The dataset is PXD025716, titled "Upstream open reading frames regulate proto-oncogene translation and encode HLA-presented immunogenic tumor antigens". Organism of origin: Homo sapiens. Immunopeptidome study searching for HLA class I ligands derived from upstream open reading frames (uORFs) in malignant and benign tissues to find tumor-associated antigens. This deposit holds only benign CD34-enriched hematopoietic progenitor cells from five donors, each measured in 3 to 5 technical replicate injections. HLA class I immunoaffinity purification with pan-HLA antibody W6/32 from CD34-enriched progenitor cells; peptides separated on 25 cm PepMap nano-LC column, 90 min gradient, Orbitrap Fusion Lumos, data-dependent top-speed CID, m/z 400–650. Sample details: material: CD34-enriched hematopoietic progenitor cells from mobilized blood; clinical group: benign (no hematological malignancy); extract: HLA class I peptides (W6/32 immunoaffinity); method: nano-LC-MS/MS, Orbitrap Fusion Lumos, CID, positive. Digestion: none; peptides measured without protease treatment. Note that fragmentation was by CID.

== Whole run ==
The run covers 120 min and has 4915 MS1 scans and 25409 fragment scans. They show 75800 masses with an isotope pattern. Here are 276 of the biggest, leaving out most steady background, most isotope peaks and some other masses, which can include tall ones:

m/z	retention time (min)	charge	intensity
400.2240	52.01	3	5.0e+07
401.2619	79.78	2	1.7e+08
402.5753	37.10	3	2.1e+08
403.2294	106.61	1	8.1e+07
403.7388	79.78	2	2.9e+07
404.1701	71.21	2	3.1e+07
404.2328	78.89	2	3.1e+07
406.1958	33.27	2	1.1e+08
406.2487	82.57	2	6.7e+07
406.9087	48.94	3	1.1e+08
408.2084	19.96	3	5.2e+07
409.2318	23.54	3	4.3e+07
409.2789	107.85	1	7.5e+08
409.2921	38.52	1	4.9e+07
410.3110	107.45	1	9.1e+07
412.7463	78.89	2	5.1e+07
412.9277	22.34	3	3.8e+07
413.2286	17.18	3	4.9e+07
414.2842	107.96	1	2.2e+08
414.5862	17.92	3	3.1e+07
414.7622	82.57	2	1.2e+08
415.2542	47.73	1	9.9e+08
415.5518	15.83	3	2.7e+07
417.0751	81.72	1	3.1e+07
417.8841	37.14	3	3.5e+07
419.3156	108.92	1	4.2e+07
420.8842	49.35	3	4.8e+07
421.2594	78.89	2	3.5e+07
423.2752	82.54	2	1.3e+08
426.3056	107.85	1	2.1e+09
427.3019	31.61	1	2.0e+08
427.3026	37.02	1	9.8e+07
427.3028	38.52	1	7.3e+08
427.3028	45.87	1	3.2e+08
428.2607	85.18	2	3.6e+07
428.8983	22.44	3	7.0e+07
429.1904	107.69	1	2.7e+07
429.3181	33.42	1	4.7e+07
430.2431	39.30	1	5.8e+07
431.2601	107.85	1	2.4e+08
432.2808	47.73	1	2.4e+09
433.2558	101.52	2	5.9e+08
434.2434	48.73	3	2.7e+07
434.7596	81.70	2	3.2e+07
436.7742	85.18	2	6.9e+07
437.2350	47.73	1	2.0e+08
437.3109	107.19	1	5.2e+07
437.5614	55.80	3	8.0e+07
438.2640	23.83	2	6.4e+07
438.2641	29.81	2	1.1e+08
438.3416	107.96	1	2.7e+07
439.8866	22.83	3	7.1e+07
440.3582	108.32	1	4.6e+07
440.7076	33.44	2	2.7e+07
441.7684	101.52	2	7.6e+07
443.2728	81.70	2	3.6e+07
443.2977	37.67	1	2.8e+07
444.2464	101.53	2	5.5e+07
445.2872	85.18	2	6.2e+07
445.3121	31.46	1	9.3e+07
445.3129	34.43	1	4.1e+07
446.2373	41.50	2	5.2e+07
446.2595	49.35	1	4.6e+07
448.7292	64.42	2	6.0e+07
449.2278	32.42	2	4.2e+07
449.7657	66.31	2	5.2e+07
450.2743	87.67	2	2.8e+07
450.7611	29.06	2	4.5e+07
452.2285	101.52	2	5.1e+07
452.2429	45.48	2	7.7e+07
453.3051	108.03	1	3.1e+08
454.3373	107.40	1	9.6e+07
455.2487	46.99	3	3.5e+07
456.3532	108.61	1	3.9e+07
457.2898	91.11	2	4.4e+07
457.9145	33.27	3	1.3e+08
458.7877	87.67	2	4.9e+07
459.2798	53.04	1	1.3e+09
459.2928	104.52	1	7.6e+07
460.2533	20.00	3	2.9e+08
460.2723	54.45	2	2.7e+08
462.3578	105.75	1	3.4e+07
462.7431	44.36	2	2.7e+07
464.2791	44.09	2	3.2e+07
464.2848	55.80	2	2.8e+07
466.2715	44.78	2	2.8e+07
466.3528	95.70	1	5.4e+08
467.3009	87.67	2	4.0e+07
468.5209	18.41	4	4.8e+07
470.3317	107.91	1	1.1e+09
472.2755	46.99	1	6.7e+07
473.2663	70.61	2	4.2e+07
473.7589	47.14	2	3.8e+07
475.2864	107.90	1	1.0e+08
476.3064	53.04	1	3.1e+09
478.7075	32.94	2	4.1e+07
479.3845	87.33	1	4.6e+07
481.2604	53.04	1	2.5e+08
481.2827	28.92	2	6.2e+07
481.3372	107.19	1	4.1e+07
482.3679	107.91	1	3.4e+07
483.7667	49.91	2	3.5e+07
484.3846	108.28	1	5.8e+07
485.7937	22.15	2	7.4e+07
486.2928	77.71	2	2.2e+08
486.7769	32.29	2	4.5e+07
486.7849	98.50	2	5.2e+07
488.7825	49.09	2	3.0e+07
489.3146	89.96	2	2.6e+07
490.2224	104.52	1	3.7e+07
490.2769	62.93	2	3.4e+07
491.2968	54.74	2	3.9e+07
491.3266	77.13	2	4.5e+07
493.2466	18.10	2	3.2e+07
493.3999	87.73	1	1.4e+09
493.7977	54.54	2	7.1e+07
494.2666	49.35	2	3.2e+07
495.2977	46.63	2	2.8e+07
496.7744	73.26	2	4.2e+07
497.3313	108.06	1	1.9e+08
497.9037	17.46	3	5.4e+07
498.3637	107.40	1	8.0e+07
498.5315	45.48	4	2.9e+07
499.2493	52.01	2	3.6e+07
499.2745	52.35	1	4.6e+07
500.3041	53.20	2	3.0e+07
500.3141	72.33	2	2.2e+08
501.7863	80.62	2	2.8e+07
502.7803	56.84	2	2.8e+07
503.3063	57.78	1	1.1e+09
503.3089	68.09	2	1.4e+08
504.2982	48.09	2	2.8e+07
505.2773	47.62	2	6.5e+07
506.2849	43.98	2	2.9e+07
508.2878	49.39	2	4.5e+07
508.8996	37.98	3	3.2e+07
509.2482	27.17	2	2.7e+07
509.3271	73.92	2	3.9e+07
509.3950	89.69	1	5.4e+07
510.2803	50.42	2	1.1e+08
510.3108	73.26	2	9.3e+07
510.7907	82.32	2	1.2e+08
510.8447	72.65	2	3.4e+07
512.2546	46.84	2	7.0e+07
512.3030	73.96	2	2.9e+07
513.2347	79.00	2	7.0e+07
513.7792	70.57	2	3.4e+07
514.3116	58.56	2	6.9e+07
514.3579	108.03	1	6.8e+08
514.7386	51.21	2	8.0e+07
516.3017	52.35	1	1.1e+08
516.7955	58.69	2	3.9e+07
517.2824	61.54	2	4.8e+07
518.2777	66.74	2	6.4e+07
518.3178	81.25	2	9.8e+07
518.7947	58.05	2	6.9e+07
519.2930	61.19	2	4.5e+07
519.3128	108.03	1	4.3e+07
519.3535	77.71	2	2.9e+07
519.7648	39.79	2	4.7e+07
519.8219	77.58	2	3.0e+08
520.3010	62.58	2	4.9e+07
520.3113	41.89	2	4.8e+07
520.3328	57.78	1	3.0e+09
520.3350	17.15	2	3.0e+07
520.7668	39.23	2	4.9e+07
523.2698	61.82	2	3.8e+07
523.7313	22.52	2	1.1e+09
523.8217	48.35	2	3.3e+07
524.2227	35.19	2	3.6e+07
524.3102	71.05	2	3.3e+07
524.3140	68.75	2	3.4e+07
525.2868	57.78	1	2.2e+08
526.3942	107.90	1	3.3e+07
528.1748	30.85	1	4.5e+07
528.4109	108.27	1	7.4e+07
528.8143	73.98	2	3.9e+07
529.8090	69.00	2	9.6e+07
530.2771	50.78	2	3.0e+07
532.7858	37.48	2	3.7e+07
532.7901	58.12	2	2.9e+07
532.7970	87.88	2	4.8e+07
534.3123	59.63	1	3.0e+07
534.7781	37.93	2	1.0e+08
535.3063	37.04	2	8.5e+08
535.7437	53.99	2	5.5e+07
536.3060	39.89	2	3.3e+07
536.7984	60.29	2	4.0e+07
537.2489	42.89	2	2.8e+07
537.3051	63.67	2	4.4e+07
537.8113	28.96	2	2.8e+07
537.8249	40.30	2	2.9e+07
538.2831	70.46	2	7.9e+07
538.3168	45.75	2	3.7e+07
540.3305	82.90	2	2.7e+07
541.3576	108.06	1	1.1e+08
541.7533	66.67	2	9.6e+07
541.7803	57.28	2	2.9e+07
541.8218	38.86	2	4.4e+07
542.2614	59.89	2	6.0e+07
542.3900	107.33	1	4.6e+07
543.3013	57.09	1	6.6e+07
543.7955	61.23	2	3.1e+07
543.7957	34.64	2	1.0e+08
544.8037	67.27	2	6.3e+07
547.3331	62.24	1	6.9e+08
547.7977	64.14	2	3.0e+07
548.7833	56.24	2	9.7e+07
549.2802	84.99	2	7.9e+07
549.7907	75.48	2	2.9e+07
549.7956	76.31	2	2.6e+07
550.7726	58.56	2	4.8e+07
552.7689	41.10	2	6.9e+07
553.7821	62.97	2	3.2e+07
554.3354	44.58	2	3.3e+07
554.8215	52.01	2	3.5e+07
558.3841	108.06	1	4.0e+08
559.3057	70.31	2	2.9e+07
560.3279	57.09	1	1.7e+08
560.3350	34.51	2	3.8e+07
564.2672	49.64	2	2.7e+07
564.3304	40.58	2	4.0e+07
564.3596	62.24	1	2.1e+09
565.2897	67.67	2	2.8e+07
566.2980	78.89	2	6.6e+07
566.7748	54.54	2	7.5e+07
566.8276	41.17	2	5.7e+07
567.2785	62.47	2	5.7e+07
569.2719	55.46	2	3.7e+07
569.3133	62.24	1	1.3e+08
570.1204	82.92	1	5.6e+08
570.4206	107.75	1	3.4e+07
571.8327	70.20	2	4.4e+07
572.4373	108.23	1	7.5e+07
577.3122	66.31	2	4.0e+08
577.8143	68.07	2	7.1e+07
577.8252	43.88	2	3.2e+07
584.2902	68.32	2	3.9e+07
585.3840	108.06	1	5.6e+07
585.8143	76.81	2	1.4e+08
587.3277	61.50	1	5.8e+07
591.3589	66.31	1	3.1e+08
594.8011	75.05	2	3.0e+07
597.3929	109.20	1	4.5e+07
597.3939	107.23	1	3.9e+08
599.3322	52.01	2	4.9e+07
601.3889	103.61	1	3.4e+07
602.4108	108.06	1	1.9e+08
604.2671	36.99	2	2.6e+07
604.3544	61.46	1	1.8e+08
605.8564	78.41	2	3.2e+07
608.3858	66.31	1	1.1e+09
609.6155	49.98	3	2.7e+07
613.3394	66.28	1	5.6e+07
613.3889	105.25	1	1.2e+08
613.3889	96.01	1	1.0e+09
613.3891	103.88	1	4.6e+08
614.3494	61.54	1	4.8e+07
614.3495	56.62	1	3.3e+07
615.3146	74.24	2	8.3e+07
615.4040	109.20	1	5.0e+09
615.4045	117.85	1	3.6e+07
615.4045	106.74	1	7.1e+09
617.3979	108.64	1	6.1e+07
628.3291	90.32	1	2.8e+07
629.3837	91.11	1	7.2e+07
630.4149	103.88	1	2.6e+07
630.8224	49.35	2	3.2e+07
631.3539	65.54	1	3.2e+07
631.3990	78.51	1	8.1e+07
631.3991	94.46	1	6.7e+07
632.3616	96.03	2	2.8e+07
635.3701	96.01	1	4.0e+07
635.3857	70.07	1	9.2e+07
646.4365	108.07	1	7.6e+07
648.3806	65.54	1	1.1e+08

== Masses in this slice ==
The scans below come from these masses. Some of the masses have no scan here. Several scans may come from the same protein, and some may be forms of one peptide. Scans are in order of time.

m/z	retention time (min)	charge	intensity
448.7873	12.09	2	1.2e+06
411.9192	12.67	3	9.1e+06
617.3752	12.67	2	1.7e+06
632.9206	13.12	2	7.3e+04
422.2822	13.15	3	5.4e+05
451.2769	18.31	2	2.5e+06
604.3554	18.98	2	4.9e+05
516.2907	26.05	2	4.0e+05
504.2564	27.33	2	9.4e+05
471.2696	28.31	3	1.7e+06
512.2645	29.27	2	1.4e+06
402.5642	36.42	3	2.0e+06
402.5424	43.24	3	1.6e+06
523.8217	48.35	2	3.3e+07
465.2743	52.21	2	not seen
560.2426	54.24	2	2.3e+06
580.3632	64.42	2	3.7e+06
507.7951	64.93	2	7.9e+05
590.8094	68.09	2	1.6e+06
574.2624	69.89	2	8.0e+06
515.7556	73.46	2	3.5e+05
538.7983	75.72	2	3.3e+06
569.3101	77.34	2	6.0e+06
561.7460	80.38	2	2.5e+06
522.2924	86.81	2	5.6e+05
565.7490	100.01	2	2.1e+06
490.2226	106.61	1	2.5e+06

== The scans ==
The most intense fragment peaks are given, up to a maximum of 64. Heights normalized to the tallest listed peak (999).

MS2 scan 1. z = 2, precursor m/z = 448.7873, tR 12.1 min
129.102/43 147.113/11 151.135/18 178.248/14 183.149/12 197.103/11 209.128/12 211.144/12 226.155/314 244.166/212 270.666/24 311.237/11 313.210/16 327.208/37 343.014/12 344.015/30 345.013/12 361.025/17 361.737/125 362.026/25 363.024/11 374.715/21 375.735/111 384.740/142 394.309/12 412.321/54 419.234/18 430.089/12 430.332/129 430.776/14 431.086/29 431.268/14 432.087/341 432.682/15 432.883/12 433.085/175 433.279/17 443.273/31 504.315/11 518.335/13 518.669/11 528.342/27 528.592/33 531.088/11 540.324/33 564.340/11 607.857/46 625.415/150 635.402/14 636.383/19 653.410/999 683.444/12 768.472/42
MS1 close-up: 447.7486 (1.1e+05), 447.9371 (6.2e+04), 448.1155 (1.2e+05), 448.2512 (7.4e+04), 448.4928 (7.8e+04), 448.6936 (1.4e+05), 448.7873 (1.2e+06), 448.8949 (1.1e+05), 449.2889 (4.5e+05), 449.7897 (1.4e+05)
Peaks accounted for: 147.113 y1, 244.166 y2, 683.444 y6, 443.273 b4, 540.324 b5, 270.666 b5²⁺, 653.410 b6, 327.208 b6²⁺, 375.735 b7²⁺, 129.102 y1-H2O, 226.155 y2-H2O, 197.103 b2-NH3, 635.402 b6-H2O, 636.383 b6-NH3, 625.415 a6, 183.149 PI-CO internal, 211.144 PI internal
Candidates, best first: {"GRTKPIPK": "98%"}
Protein: Signal recognition particle 14 kDa protein (SRP14, P37108)

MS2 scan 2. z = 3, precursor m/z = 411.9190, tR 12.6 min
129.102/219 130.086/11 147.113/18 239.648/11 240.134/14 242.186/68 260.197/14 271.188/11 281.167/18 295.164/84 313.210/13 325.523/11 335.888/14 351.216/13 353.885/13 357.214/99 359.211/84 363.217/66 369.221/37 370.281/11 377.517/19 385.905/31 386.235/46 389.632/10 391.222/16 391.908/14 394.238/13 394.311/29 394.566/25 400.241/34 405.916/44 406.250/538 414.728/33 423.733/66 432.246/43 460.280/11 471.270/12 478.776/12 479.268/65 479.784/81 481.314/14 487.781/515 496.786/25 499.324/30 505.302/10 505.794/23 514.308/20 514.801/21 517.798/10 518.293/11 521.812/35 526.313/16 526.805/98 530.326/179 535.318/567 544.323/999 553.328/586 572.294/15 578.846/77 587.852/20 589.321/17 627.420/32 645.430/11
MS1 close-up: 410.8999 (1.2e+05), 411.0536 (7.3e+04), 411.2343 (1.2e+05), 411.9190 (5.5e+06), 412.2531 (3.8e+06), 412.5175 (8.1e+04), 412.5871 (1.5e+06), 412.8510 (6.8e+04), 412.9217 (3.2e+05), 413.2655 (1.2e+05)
Peaks accounted for: 147.113 y1, 260.197 y2, 645.430 y5, 313.210 b2, 460.280 b3, 589.321 b4, 295.164 b4²⁺, 359.211 b5²⁺, 423.733 b6²⁺, 487.781 b7²⁺, 544.323 b8²⁺, 129.102 y1-H2O, 130.086 y1-NH3, 242.186 y2-H2O, 370.281 y3-H2O, 499.324 y4-H2O, 627.420 y5-H2O, 572.294 b4-NH3, 414.728 b6-H2O²⁺, 478.776 b7-H2O²⁺, 479.268 b7-NH3²⁺, 535.318 b8-H2O²⁺, 405.916 prec-H2O³⁺
Candidates, best first: {"RRFEKEKLK": "99%"}
Protein: Integrin beta-2 (ITGB2, P05107)

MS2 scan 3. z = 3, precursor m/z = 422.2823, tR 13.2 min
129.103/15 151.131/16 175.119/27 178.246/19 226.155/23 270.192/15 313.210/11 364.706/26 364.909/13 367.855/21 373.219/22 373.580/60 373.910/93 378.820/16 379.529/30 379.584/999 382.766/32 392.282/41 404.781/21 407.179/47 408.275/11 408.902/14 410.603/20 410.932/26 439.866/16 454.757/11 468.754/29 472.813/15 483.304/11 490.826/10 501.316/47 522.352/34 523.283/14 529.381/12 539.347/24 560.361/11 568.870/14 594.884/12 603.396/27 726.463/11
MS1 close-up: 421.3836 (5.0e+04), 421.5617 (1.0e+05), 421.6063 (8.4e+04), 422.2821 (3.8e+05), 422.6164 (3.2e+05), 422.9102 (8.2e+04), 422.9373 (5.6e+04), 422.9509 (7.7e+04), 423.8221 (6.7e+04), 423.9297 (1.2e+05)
Peaks accounted for: 501.316 y4, 726.463 y6, 313.210 b2, 270.192 b4²⁺, 382.766 b6²⁺, 129.103 y1-H2O, 483.304 y4-H2O, 522.352 b4-NH3, 472.813 b8-H2O²⁺
Candidates, best first: {"RRILPKPTRK": "90%"}
Protein: Small ribosomal subunit protein eS7 (RPS7, P62081)

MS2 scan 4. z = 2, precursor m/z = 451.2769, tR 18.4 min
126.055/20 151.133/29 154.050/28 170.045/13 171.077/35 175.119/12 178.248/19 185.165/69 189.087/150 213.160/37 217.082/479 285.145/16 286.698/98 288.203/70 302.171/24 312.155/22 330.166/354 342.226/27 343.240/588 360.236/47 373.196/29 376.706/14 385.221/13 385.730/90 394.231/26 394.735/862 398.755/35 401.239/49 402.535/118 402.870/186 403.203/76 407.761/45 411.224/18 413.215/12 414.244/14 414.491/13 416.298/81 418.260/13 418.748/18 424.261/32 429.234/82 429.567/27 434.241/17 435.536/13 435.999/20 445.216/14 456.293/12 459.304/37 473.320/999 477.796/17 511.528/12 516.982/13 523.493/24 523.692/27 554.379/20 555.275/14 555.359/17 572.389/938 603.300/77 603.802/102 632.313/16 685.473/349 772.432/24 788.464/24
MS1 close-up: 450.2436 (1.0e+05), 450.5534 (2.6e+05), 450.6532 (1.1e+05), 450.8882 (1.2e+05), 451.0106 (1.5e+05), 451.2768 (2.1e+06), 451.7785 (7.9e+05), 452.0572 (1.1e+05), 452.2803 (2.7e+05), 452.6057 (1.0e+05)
Peaks accounted for: 288.203 y2, 416.298 y3, 473.320 y4, 572.389 y5, 286.698 y5²⁺, 685.473 y6, 343.240 y6²⁺, 407.761 y7²⁺, 217.082 b2, 330.166 b3, 429.234 b4, 385.730 b7²⁺, 456.293 y4-NH3, 555.359 y5-NH3, 398.755 y7-H2O²⁺, 312.155 b3-H2O, 411.224 b4-H2O, 189.087 a2, 302.171 a3, 401.239 a4, 185.165 IV-CO internal, 213.160 IV internal, 342.226 GKR internal
Candidates, best first: {"SEIVGKRI": "99%"}
Protein: Small ribosomal subunit protein eS7 (RPS7, P62081)

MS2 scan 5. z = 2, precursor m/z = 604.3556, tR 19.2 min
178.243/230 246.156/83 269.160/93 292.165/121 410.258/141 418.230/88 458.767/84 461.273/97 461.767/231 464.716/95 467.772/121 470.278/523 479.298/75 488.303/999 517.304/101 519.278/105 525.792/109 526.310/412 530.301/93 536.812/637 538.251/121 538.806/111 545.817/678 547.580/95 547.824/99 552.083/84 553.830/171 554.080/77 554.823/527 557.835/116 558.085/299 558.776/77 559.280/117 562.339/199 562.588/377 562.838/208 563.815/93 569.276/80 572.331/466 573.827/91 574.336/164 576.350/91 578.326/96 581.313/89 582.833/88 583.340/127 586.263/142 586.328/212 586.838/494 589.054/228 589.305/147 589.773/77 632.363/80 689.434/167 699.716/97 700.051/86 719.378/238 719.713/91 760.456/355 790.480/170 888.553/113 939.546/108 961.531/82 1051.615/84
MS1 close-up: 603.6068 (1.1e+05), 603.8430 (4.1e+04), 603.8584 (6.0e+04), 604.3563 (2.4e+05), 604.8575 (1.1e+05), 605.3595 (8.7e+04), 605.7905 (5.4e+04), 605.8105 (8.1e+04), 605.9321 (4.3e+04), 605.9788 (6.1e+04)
Peaks accounted for: 418.230 y4, 519.278 y5, 632.363 y6, 760.456 y7, 888.553 y8, 1051.615 y9, 526.310 y9²⁺, 576.350 b5, 689.434 b6, 790.480 b7, 488.303 b9²⁺, 545.817 b10²⁺, 517.304 y9-H2O²⁺, 479.298 b9-H2O²⁺, 536.812 b10-H2O²⁺, 292.165 a3
Candidates, best first: {"GVYKKLTGKDV": "99%"}
Protein: Small ribosomal subunit protein eS7 (RPS7, P62081)

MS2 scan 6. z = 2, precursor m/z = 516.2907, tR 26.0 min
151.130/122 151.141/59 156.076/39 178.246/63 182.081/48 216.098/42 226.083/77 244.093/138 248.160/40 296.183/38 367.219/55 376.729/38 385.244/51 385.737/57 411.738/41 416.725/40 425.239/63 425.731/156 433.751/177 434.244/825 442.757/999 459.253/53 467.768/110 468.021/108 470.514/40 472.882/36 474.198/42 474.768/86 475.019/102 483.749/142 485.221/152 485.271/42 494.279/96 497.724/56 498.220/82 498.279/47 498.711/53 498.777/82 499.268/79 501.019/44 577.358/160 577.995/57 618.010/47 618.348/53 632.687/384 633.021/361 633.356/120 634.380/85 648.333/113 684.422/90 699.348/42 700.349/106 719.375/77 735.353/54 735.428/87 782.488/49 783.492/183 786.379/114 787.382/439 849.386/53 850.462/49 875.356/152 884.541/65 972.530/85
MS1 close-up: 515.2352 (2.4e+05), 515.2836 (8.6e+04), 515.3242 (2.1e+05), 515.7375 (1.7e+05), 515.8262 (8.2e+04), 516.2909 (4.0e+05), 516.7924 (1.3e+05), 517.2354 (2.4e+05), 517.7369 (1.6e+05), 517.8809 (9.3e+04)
Peaks accounted for: 648.333 y6, 719.375 y7, 376.729 b7²⁺, 433.751 b8²⁺, 296.183 b2-NH3, 367.219 b3-NH3, 577.358 b5-NH3, 634.380 b6-NH3, 735.428 b7-NH3, 425.239 b8-NH3²⁺
Candidates, best first: {"RRAPLGTNF": "90%"}
Protein: Nucleosome assembly protein 1-like 3 (NAP1L3, Q99457)

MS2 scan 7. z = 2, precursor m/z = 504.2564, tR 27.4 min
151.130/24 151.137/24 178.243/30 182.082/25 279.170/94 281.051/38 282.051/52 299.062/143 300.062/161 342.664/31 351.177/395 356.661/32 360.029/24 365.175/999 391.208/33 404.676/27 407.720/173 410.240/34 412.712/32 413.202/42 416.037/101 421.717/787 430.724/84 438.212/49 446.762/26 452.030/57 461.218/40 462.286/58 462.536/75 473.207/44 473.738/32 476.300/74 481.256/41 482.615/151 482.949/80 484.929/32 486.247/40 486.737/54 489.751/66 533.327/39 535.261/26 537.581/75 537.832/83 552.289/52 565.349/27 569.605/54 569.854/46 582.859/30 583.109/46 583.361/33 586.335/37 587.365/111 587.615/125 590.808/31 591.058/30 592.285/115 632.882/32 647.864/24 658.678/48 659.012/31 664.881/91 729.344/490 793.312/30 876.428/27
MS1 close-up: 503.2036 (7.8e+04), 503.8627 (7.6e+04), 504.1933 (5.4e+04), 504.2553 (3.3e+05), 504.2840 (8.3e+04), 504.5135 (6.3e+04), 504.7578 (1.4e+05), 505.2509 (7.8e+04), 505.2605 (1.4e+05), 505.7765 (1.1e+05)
Peaks accounted for: 279.170 y2, 535.261 b4, 592.285 b5, 729.344 b6, 365.175 b6²⁺, 421.717 b7²⁺, 356.661 b6-NH3²⁺, 412.712 b7-H2O²⁺, 413.202 b7-NH3²⁺
Candidates, best first: {"RYTNGHLF": "75%"}
Protein: Rho guanine nucleotide exchange factor 2 (ARHGEF2, Q92974), if the peptide is right

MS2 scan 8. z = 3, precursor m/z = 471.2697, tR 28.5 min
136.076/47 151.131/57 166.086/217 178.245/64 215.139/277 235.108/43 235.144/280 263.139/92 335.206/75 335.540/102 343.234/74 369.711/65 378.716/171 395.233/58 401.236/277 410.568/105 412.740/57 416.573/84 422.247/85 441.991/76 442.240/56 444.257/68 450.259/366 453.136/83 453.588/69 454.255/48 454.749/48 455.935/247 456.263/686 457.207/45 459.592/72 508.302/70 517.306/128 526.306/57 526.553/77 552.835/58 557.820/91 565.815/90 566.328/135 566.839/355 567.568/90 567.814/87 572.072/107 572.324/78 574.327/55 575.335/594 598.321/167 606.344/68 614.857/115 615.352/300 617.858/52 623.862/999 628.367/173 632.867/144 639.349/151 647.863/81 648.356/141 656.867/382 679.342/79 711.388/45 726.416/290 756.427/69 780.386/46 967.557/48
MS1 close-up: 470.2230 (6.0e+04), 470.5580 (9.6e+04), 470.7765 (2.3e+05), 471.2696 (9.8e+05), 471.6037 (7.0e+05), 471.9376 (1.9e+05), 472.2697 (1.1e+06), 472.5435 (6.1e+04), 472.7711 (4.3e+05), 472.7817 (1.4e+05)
Peaks accounted for: 166.086 y1, 679.342 y6, 780.386 y7, 575.335 y10²⁺, 656.867 y11²⁺, 263.139 b2, 517.306 b9²⁺, 566.839 b10²⁺, 623.862 b11²⁺, 566.328 y10-H2O²⁺, 647.863 y11-H2O²⁺, 648.356 y11-NH3²⁺, 508.302 b9-H2O²⁺, 614.857 b11-H2O²⁺, 615.352 b11-NH3²⁺, 235.144 a2, 215.139 LT internal, 343.234 KLT internal, 136.076 imm. Y
Candidates, best first: {"VYKKLTGKDVNF": "99%"}
Protein: Small ribosomal subunit protein eS7 (RPS7, P62081)

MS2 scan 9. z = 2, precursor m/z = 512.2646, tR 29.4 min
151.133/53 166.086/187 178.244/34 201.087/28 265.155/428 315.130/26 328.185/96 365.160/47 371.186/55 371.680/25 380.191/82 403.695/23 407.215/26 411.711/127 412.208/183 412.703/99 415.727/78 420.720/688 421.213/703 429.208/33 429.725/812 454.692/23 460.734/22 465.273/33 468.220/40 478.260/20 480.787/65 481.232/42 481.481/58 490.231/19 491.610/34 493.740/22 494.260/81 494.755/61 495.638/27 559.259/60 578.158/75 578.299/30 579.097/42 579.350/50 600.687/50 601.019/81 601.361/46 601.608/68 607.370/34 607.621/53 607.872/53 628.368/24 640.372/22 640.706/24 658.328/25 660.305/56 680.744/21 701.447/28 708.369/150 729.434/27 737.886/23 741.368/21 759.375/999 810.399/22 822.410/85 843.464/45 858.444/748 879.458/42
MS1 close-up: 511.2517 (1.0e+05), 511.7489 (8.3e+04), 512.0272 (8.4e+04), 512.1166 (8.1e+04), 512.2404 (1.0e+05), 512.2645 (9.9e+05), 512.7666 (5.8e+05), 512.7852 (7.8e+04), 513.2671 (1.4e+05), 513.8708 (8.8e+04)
Peaks accounted for: 166.086 y1, 265.155 y2, 465.273 y4, 559.259 b5, 660.305 b6, 759.375 b7, 380.191 b7²⁺, 858.444 b8, 429.725 b8²⁺, 741.368 b7-H2O, 371.186 b7-H2O²⁺, 371.680 b7-NH3²⁺, 420.720 b8-H2O²⁺, 421.213 b8-NH3²⁺
Candidates, best first: {"SRNSNTVVF": "99%"}
Protein: TOX high mobility group box family member 4 (TOX4, O94842)

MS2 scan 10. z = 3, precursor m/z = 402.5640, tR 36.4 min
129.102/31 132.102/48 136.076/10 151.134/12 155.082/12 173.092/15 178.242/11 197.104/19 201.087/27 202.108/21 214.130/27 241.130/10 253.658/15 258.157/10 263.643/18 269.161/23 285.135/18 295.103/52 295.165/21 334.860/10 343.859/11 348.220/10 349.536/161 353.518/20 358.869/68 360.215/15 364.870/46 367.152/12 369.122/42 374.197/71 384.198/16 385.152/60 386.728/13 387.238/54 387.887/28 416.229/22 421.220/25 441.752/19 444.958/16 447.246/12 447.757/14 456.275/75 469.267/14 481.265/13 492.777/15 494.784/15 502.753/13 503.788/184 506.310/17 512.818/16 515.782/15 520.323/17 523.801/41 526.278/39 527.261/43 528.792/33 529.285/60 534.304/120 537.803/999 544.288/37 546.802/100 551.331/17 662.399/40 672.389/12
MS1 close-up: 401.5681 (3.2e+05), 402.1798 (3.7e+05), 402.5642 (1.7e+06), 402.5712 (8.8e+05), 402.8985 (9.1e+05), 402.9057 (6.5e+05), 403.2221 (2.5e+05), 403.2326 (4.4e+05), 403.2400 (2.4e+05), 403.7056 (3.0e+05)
Peaks accounted for: 132.102 y1, 269.161 y2, 416.229 y3, 544.288 y4, 672.389 y5, 258.157 b2, 421.220 b3, 534.304 b4, 662.399 b5, 469.267 b7²⁺, 526.278 y4-H2O, 527.261 y4-NH3, 241.130 b2-NH3, 202.108 b3-H2O²⁺, 386.728 b6-H2O²⁺, 528.792 b8-H2O²⁺, 529.285 b8-NH3²⁺, 506.310 a4, 285.135 FH internal, 136.076 imm. Y
Candidates, best first: {"TRYLKQFHL": "99%"}
Protein: Glycylpeptide N-tetradecanoyltransferase 1 (NMT1, P30419)

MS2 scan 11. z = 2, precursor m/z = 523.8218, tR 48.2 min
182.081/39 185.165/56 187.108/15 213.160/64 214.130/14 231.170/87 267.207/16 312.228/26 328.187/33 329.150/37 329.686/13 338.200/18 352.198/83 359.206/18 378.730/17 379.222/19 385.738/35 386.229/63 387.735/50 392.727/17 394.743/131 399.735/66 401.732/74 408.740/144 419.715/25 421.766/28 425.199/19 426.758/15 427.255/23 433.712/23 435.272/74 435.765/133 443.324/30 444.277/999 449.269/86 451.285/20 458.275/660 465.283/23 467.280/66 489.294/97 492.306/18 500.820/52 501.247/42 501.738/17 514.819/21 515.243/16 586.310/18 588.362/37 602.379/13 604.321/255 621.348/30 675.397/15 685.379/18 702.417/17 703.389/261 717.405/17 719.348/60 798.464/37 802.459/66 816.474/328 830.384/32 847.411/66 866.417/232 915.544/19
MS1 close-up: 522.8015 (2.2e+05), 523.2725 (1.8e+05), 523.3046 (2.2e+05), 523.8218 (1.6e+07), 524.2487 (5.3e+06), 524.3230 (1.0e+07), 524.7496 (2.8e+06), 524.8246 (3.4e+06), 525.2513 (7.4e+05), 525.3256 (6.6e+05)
Peaks accounted for: 231.170 y2, 443.324 y4, 214.130 b2, 489.294 b4, 604.321 b5, 703.389 b6, 352.198 b6²⁺, 816.474 b7, 408.740 b7²⁺, 915.544 b8, 458.275 b8²⁺, 213.160 y2-H2O, 586.310 b5-H2O, 685.379 b6-H2O, 798.464 b7-H2O, 399.735 b7-H2O²⁺, 449.269 b8-H2O²⁺, 675.397 a6, 514.819 prec-H2O²⁺, 312.228 VLV internal, 328.187 DVL internal, 427.255 DVLV internal
Candidates, best first: {"GRFKDVLVL": "99%"}
Protein: Rho guanine nucleotide exchange factor 2 (ARHGEF2, Q92974)

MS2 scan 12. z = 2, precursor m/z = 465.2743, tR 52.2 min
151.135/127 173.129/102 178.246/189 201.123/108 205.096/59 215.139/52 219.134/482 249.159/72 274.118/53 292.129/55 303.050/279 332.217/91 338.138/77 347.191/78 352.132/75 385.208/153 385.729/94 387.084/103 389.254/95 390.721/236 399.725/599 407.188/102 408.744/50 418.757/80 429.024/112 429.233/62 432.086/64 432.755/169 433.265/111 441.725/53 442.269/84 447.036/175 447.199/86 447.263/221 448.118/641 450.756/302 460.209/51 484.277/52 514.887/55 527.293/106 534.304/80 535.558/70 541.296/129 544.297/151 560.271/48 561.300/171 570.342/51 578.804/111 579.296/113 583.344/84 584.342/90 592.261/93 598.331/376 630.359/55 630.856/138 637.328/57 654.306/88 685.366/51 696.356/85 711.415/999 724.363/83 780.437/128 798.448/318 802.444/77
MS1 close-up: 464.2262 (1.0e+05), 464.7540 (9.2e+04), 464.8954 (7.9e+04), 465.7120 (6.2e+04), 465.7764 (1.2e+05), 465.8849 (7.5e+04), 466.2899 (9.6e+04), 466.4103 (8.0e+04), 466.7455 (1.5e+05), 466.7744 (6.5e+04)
Peaks accounted for: 219.134 y2, 332.217 y3, 527.293 b5, 598.331 b6, 711.415 b7, 798.448 b8, 399.725 b8²⁺, 201.123 y2-H2O, 780.437 b8-H2O, 390.721 b8-H2O²⁺, 385.208 AELA internal
Candidates, best first: {"GRAELALSL": "95%"}
Protein: E3 ubiquitin-protein ligase RNF31 (RNF31, Q96EP0)

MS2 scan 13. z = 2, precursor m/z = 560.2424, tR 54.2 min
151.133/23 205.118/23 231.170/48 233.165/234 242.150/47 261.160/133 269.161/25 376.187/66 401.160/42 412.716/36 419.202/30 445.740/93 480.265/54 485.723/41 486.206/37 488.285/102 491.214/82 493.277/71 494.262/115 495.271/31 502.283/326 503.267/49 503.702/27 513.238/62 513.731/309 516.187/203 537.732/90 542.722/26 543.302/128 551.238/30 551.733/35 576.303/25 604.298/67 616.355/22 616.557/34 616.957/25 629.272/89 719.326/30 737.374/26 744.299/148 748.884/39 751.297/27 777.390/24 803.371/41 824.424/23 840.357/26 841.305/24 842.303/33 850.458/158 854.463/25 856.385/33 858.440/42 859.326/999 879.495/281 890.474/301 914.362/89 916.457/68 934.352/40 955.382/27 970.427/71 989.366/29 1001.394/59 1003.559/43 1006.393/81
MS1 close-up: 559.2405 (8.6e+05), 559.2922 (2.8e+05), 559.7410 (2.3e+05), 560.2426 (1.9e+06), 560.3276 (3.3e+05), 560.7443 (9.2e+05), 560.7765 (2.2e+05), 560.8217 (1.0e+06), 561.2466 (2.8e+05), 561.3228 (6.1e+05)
Peaks accounted for: 401.160 y3, 516.187 y4, 629.272 y5, 744.299 y6, 859.326 y7, 1006.393 y8, 503.702 y8²⁺, 261.160 b2, 376.187 b3, 491.214 b4, 604.298 b5, 719.326 b6, 856.385 b7, 970.427 b8, 842.303 y7-NH3, 989.366 y8-NH3, 233.165 a2, 576.303 a5, 551.238 prec-H2O²⁺, 551.733 prec-NH3²⁺
Candidates, best first: {"LFDDIDHNM": "99%"}
Protein: Protein O-GlcNAcase (OGA, O60502)

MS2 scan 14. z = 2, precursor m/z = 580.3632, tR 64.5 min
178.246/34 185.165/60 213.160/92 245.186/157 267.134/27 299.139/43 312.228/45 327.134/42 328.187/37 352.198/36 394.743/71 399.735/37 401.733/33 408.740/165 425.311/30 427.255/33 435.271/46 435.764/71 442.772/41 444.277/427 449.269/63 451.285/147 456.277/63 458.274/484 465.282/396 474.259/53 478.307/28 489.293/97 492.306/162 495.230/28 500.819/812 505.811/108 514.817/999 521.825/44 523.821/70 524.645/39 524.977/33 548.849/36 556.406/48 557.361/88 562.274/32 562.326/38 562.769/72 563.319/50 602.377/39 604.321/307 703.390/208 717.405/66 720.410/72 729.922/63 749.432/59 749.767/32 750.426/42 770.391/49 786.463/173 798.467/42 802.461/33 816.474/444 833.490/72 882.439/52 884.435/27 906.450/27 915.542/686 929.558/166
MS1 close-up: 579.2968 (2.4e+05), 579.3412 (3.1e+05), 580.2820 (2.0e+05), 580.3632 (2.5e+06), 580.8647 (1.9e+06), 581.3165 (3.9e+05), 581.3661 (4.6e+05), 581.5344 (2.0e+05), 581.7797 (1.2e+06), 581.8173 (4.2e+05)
Relative to scan 11, this peptide measures about 113.08 Da heavier. Recurring here: that scan's b4, b5, b6, b6²⁺, b7, b7²⁺, b8 and b8²⁺. Shifted by that mass: that scan's y4 to 556.406 (y5 here).
Peaks accounted for: 245.186 y2, 556.406 y5, 489.293 b4, 604.321 b5, 703.390 b6, 352.198 b6²⁺, 816.474 b7, 408.740 b7²⁺, 915.542 b8, 458.274 b8²⁺, 514.817 b9²⁺, 798.467 b7-H2O, 399.735 b7-H2O²⁺, 449.269 b8-H2O²⁺, 505.811 b9-H2O²⁺, 185.165 VL-CO internal, 213.160 VL internal, 312.228 VLV internal, 328.187 DVL internal, 425.311 VLVL internal, 427.255 DVLV internal
Candidates, best first: {"GRFKDVLVLL": "99%"}
Protein: Rho guanine nucleotide exchange factor 2 (ARHGEF2, Q92974)

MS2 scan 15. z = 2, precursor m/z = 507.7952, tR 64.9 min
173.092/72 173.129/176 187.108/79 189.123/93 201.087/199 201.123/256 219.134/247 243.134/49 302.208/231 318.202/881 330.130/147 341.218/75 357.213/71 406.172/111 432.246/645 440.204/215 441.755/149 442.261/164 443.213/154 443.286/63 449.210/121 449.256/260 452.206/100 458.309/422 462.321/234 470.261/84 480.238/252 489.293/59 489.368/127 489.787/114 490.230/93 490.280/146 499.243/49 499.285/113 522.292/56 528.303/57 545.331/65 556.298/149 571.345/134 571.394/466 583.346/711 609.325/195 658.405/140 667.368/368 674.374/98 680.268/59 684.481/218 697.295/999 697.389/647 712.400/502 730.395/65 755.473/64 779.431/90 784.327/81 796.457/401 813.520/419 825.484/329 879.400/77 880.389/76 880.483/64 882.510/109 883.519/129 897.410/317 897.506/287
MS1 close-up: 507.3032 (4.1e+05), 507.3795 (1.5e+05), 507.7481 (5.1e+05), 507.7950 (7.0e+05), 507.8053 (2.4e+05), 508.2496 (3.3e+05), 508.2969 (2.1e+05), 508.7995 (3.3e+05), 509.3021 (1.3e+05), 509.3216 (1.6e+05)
Peaks accounted for: 219.134 y2, 318.202 y3, 432.246 y4, 545.331 y5, 674.374 y6, 341.218 b3, 470.261 b4, 583.346 b5, 697.389 b6, 796.457 b7, 897.506 b8, 201.123 y2-H2O, 528.303 y5-NH3, 779.431 b7-NH3, 880.483 b8-NH3, 499.285 prec-NH3²⁺
Candidates, best first: {"VLQELNVTV": "99%"}
Protein: Neutrophil elastase (ELANE, P08246) (or a close relative)

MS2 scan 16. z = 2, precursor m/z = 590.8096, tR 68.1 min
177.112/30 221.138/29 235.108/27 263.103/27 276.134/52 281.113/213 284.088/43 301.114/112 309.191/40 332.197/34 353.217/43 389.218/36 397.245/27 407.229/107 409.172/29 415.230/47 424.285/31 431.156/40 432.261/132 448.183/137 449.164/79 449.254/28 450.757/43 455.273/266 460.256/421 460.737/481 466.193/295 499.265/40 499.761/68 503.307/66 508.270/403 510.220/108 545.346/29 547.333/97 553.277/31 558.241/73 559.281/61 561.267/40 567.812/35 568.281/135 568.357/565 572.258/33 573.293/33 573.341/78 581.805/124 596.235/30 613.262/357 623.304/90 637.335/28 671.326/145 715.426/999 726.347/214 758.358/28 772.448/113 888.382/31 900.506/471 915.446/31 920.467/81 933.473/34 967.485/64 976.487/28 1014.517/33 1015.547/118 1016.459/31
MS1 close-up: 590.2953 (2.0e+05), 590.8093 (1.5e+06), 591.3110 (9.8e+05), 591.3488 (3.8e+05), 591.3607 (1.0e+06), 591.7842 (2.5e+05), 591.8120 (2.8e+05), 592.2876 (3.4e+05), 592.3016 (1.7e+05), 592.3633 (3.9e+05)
Peaks accounted for: 281.113 y2, 409.172 y3, 466.193 y4, 613.262 y5, 726.347 y6, 967.485 y8, 455.273 b4, 568.357 b5, 715.426 b6, 772.448 b7, 900.506 b8, 450.757 b8²⁺, 508.270 b9²⁺, 263.103 y2-H2O, 448.183 y4-H2O, 449.164 y4-NH3, 596.235 y5-NH3, 499.265 b9-H2O²⁺, 499.761 b9-NH3²⁺, 581.805 prec-H2O²⁺, 301.114 GQD internal, 389.218 QLF internal
Candidates, best first: {"GRLQLFGQDF": "99%"}
Protein: Rho GTPase-activating protein 45 (ARHGAP45, Q92619)

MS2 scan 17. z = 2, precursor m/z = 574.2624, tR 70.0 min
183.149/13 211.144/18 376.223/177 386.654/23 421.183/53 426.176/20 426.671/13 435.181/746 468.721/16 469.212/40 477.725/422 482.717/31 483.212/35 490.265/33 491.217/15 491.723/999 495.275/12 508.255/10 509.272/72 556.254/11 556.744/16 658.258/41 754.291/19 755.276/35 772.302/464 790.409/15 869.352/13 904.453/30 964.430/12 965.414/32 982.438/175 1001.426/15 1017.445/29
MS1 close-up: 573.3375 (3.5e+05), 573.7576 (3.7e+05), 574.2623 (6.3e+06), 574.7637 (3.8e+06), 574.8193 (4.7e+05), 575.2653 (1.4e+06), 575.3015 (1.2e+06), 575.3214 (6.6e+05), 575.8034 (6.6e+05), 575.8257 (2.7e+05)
Peaks accounted for: 376.223 y3, 490.265 y4, 658.258 b5, 772.302 b6, 869.352 b7, 982.438 b8, 754.291 b6-H2O, 755.276 b6-NH3, 964.430 b8-H2O, 965.414 b8-NH3
Candidates, best first: {"QWNNDNPLF": "99%"}
Protein: Integrin beta-2 (ITGB2, P05107)

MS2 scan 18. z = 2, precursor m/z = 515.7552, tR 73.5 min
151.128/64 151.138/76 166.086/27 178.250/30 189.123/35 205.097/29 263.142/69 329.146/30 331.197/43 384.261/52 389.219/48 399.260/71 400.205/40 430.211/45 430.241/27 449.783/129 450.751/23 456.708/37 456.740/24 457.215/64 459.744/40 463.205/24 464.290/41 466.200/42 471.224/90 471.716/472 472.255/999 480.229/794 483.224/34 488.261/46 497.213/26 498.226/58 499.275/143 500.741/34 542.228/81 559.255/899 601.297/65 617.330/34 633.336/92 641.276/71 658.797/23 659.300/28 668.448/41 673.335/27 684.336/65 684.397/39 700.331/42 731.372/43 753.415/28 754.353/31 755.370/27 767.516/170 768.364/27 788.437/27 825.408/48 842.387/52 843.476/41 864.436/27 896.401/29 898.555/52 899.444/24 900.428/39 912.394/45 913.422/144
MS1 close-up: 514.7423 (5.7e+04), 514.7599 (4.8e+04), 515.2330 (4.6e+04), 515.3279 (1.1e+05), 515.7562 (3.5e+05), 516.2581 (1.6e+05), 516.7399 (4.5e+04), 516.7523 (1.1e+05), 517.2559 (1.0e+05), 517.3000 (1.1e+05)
Peaks accounted for: 189.123 y2, 472.255 y4, 601.297 y5, 430.211 b4, 559.255 b5, 842.387 b7, 913.422 b8, 542.228 b5-NH3, 896.401 b8-NH3
Candidates, best first: {"AMLNEPWAV": "99%"}
Protein: E3 ubiquitin-protein ligase RNF31 (RNF31, Q96EP0)

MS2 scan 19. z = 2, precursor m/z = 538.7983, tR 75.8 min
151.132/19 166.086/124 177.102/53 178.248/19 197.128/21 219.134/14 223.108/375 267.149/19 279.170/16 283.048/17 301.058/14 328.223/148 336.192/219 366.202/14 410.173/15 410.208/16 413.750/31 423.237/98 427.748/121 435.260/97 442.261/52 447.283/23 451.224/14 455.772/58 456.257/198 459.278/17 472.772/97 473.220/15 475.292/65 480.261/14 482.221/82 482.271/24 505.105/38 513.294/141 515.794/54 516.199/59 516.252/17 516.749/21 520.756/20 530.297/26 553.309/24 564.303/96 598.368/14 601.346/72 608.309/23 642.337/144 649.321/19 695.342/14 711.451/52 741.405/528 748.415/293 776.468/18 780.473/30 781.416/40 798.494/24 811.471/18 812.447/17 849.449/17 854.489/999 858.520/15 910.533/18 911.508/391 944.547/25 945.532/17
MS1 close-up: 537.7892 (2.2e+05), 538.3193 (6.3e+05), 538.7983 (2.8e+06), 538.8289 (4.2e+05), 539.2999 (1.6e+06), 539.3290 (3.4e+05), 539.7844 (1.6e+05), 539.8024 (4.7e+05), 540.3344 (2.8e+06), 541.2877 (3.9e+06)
Peaks accounted for: 166.086 y1, 223.108 y2, 336.192 y3, 435.260 y4, 564.303 y5, 849.449 y7, 513.294 b4, 642.337 b5, 741.405 b6, 854.489 b7, 427.748 b7²⁺, 911.508 b8, 456.257 b8²⁺
Candidates, best first: {"ARWVEVLGF": "99%"}
Protein: NACHT, LRR and PYD domains-containing protein 1 (NLRP1, Q9C000)

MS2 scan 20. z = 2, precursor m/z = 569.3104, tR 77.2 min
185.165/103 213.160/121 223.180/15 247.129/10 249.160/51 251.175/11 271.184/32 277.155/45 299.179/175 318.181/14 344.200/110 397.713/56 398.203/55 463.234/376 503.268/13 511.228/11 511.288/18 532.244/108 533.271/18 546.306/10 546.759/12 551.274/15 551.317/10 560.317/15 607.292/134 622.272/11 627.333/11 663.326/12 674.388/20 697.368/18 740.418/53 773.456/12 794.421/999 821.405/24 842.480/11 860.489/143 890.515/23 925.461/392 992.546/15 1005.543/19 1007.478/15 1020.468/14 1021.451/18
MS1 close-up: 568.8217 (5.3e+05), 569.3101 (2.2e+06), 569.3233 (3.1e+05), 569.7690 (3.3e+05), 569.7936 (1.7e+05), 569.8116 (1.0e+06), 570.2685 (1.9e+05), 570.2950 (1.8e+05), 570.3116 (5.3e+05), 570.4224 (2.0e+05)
Peaks accounted for: 398.203 y3, 511.288 y4, 697.368 y5, 794.421 y6, 397.713 y6²⁺, 925.461 y7, 463.234 y7²⁺, 213.160 b2, 344.200 b3, 627.333 b5, 740.418 b6, 185.165 a2, 663.326 PWIHE internal
Candidates, best first: {"VLMPWIHEL": "99%"}
Protein: NACHT, LRR and PYD domains-containing protein 1 (NLRP1, Q9C000)
Probable co-eluting peptide: YLSVKIWDL (2+), giving 247.129 y2, 277.155 b2, 674.388 y5, 773.456 y6, 860.489 y7, 890.515 b7, 1005.543 b8

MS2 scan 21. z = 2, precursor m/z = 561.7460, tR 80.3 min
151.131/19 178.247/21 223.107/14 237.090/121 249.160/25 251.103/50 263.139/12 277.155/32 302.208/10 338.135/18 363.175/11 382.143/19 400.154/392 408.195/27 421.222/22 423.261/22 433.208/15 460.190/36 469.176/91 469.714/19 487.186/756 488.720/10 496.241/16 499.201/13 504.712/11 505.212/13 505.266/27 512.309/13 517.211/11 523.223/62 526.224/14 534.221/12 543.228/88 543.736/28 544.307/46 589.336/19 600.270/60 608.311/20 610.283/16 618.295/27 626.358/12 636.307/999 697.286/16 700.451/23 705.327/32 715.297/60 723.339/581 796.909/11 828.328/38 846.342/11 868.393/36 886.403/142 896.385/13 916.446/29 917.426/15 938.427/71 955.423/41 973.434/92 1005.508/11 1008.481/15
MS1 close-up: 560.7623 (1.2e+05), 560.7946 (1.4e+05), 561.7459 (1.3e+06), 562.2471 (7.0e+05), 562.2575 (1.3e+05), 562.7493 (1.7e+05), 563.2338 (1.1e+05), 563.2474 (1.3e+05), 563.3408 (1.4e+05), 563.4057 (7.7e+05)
Peaks accounted for: 237.090 y2, 400.154 y3, 487.186 y4, 600.270 y5, 715.297 y6, 846.342 y7, 277.155 b2, 408.195 b3, 523.223 b4, 636.307 b5, 723.339 b6, 886.403 b7, 973.434 b8, 382.143 y3-H2O, 469.176 y4-H2O, 697.286 y6-H2O, 828.328 y7-H2O, 505.212 b4-H2O, 618.295 b5-H2O, 705.327 b6-H2O, 868.393 b7-H2O, 955.423 b8-H2O, 249.160 a2, 608.311 a5, 223.107 SY-CO internal, 251.103 SY internal, 338.135 SYS internal
Candidates, best first: {"YLMDLSYSM": "99%"}
Protein: Integrin beta-2 (ITGB2, P05107) (or a close relative)

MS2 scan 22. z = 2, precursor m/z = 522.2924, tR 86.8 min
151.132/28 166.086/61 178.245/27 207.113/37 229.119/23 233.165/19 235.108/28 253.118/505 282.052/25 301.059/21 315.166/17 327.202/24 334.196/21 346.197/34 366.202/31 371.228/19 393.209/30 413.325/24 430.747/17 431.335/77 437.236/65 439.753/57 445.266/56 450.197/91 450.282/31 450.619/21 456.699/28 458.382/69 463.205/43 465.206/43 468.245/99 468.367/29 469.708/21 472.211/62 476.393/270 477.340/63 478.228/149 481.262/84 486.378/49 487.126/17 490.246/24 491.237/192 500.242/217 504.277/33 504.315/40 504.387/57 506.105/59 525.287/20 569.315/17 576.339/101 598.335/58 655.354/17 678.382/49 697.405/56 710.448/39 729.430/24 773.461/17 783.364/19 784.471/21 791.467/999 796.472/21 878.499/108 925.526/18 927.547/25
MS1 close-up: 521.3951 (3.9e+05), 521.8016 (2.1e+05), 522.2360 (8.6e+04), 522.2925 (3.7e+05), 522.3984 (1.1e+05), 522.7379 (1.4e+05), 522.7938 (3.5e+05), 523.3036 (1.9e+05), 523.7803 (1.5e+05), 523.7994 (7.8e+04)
Peaks accounted for: 166.086 y1, 253.118 y2, 366.202 y3, 576.339 y5, 468.245 b4, 678.382 b6, 791.467 b7, 878.499 b8, 235.108 y2-H2O, 773.461 b7-H2O
Candidates, best first: {"QLPEPLISF": "99%"}
Protein: Rho GTPase-activating protein 45 (ARHGAP45, Q92619)
Probable co-eluting peptide: ALQWVVVEV (2+), giving 346.197 y3, 445.266 y4, 598.335 b5, 697.405 b6, 796.472 b7

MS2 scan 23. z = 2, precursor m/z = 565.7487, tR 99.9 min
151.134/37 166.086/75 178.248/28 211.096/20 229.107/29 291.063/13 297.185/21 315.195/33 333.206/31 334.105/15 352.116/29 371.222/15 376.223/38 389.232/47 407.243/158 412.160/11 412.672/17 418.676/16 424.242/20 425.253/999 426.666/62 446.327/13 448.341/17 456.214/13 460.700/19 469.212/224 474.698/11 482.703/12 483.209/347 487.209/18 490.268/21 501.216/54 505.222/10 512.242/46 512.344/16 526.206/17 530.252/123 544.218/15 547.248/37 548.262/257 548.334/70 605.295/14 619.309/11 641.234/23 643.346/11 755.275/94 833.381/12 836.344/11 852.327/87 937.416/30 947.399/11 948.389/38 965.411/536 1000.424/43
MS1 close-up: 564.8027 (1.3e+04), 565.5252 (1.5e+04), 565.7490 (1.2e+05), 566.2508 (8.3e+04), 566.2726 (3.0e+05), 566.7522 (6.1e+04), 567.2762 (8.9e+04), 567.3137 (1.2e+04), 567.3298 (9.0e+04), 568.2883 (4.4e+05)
Relative to scan 17, the neutral mass is about 17.03 Da lighter. Recurring here: that scan's y3 and y4. Shifted by that mass: scan 17's b5 to 641.234, b6 to 755.275, b7 to 852.327, b8 to 965.411.
Peaks accounted for: 166.086 y1, 376.223 y3, 490.268 y4, 605.295 y5, 833.381 y7, 412.160 b3, 526.206 b4, 641.234 b5, 755.275 b6, 852.327 b7, 965.411 b8, 947.399 b8-H2O, 948.389 b8-NH3, 937.416 a8
Candidates, best first: {"[-17.0265]-QWNNDNPLF": "99%"}
Protein: Integrin beta-2 (ITGB2, P05107)

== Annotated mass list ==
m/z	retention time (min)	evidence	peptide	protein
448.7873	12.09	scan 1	GRTKPIPK	SRP14
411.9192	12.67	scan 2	RRFEKEKLK	ITGB2
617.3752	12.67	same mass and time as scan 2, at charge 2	RRFEKEKLK	ITGB2
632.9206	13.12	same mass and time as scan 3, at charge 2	RRILPKPTRK	RPS7
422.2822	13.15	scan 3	RRILPKPTRK	RPS7
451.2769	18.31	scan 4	SEIVGKRI	RPS7
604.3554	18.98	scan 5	GVYKKLTGKDV	RPS7
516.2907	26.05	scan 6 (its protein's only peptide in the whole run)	RRAPLGTNF	NAP1L3 (rests on one peptide)
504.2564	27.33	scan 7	RYTNGHLF (uncertain)	ARHGEF2, if the peptide is right
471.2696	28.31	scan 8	VYKKLTGKDVNF	RPS7
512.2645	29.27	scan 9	SRNSNTVVF	TOX4
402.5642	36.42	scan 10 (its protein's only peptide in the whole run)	TRYLKQFHL	NMT1 (rests on one peptide)
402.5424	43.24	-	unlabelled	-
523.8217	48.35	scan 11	GRFKDVLVL	ARHGEF2
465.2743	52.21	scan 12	GRAELALSL	RNF31
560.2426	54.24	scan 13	LFDDIDHNM	OGA
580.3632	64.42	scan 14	GRFKDVLVLL	ARHGEF2
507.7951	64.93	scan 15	VLQELNVTV	ELANE (or a close relative)
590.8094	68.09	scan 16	GRLQLFGQDF	ARHGAP45
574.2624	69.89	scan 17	QWNNDNPLF	ITGB2
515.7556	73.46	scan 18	AMLNEPWAV	RNF31
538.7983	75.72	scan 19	ARWVEVLGF	NLRP1
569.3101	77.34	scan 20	VLMPWIHEL	NLRP1
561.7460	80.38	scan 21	YLMDLSYSM	ITGB2 (or a close relative)
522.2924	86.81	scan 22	QLPEPLISF	ARHGAP45
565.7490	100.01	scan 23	[-17.0265]-QWNNDNPLF	ITGB2
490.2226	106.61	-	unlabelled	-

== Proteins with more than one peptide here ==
- Scans 2, 17, 21 and 23: 3 peptides of Integrin beta-2 (ITGB2, P05107). These scans cover residues 131-139, 736-744 and 746-754 of its 769 residues. 1 of the peptides could also come from a close relative.
- Scans 3, 4, 5 and 8: 4 peptides of Small ribosomal subunit protein eS7 (RPS7, P62081). These scans cover residues 98-107, 137-144 and 175-187 of its 194 residues.
- Scans 11 and 14: 2 peptides of Rho guanine nucleotide exchange factor 2 (ARHGEF2, Q92974). These scans cover residues 486-495 of its 986 residues. Scan 7 may belong here too.
- Scans 12 and 18: 2 peptides of E3 ubiquitin-protein ligase RNF31 (RNF31, Q96EP0). These scans cover residues 310-318 and 657-665 of its 1072 residues.
- Scans 16 and 22: 2 peptides of Rho GTPase-activating protein 45 (ARHGAP45, Q92619). These scans cover residues 754-763 and 839-847 of its 1136 residues.
- Scans 19 and 20: 2 peptides of NACHT, LRR and PYD domains-containing protein 1 (NLRP1, Q9C000). These scans cover residues 116-124 and 473-481 of its 1473 residues.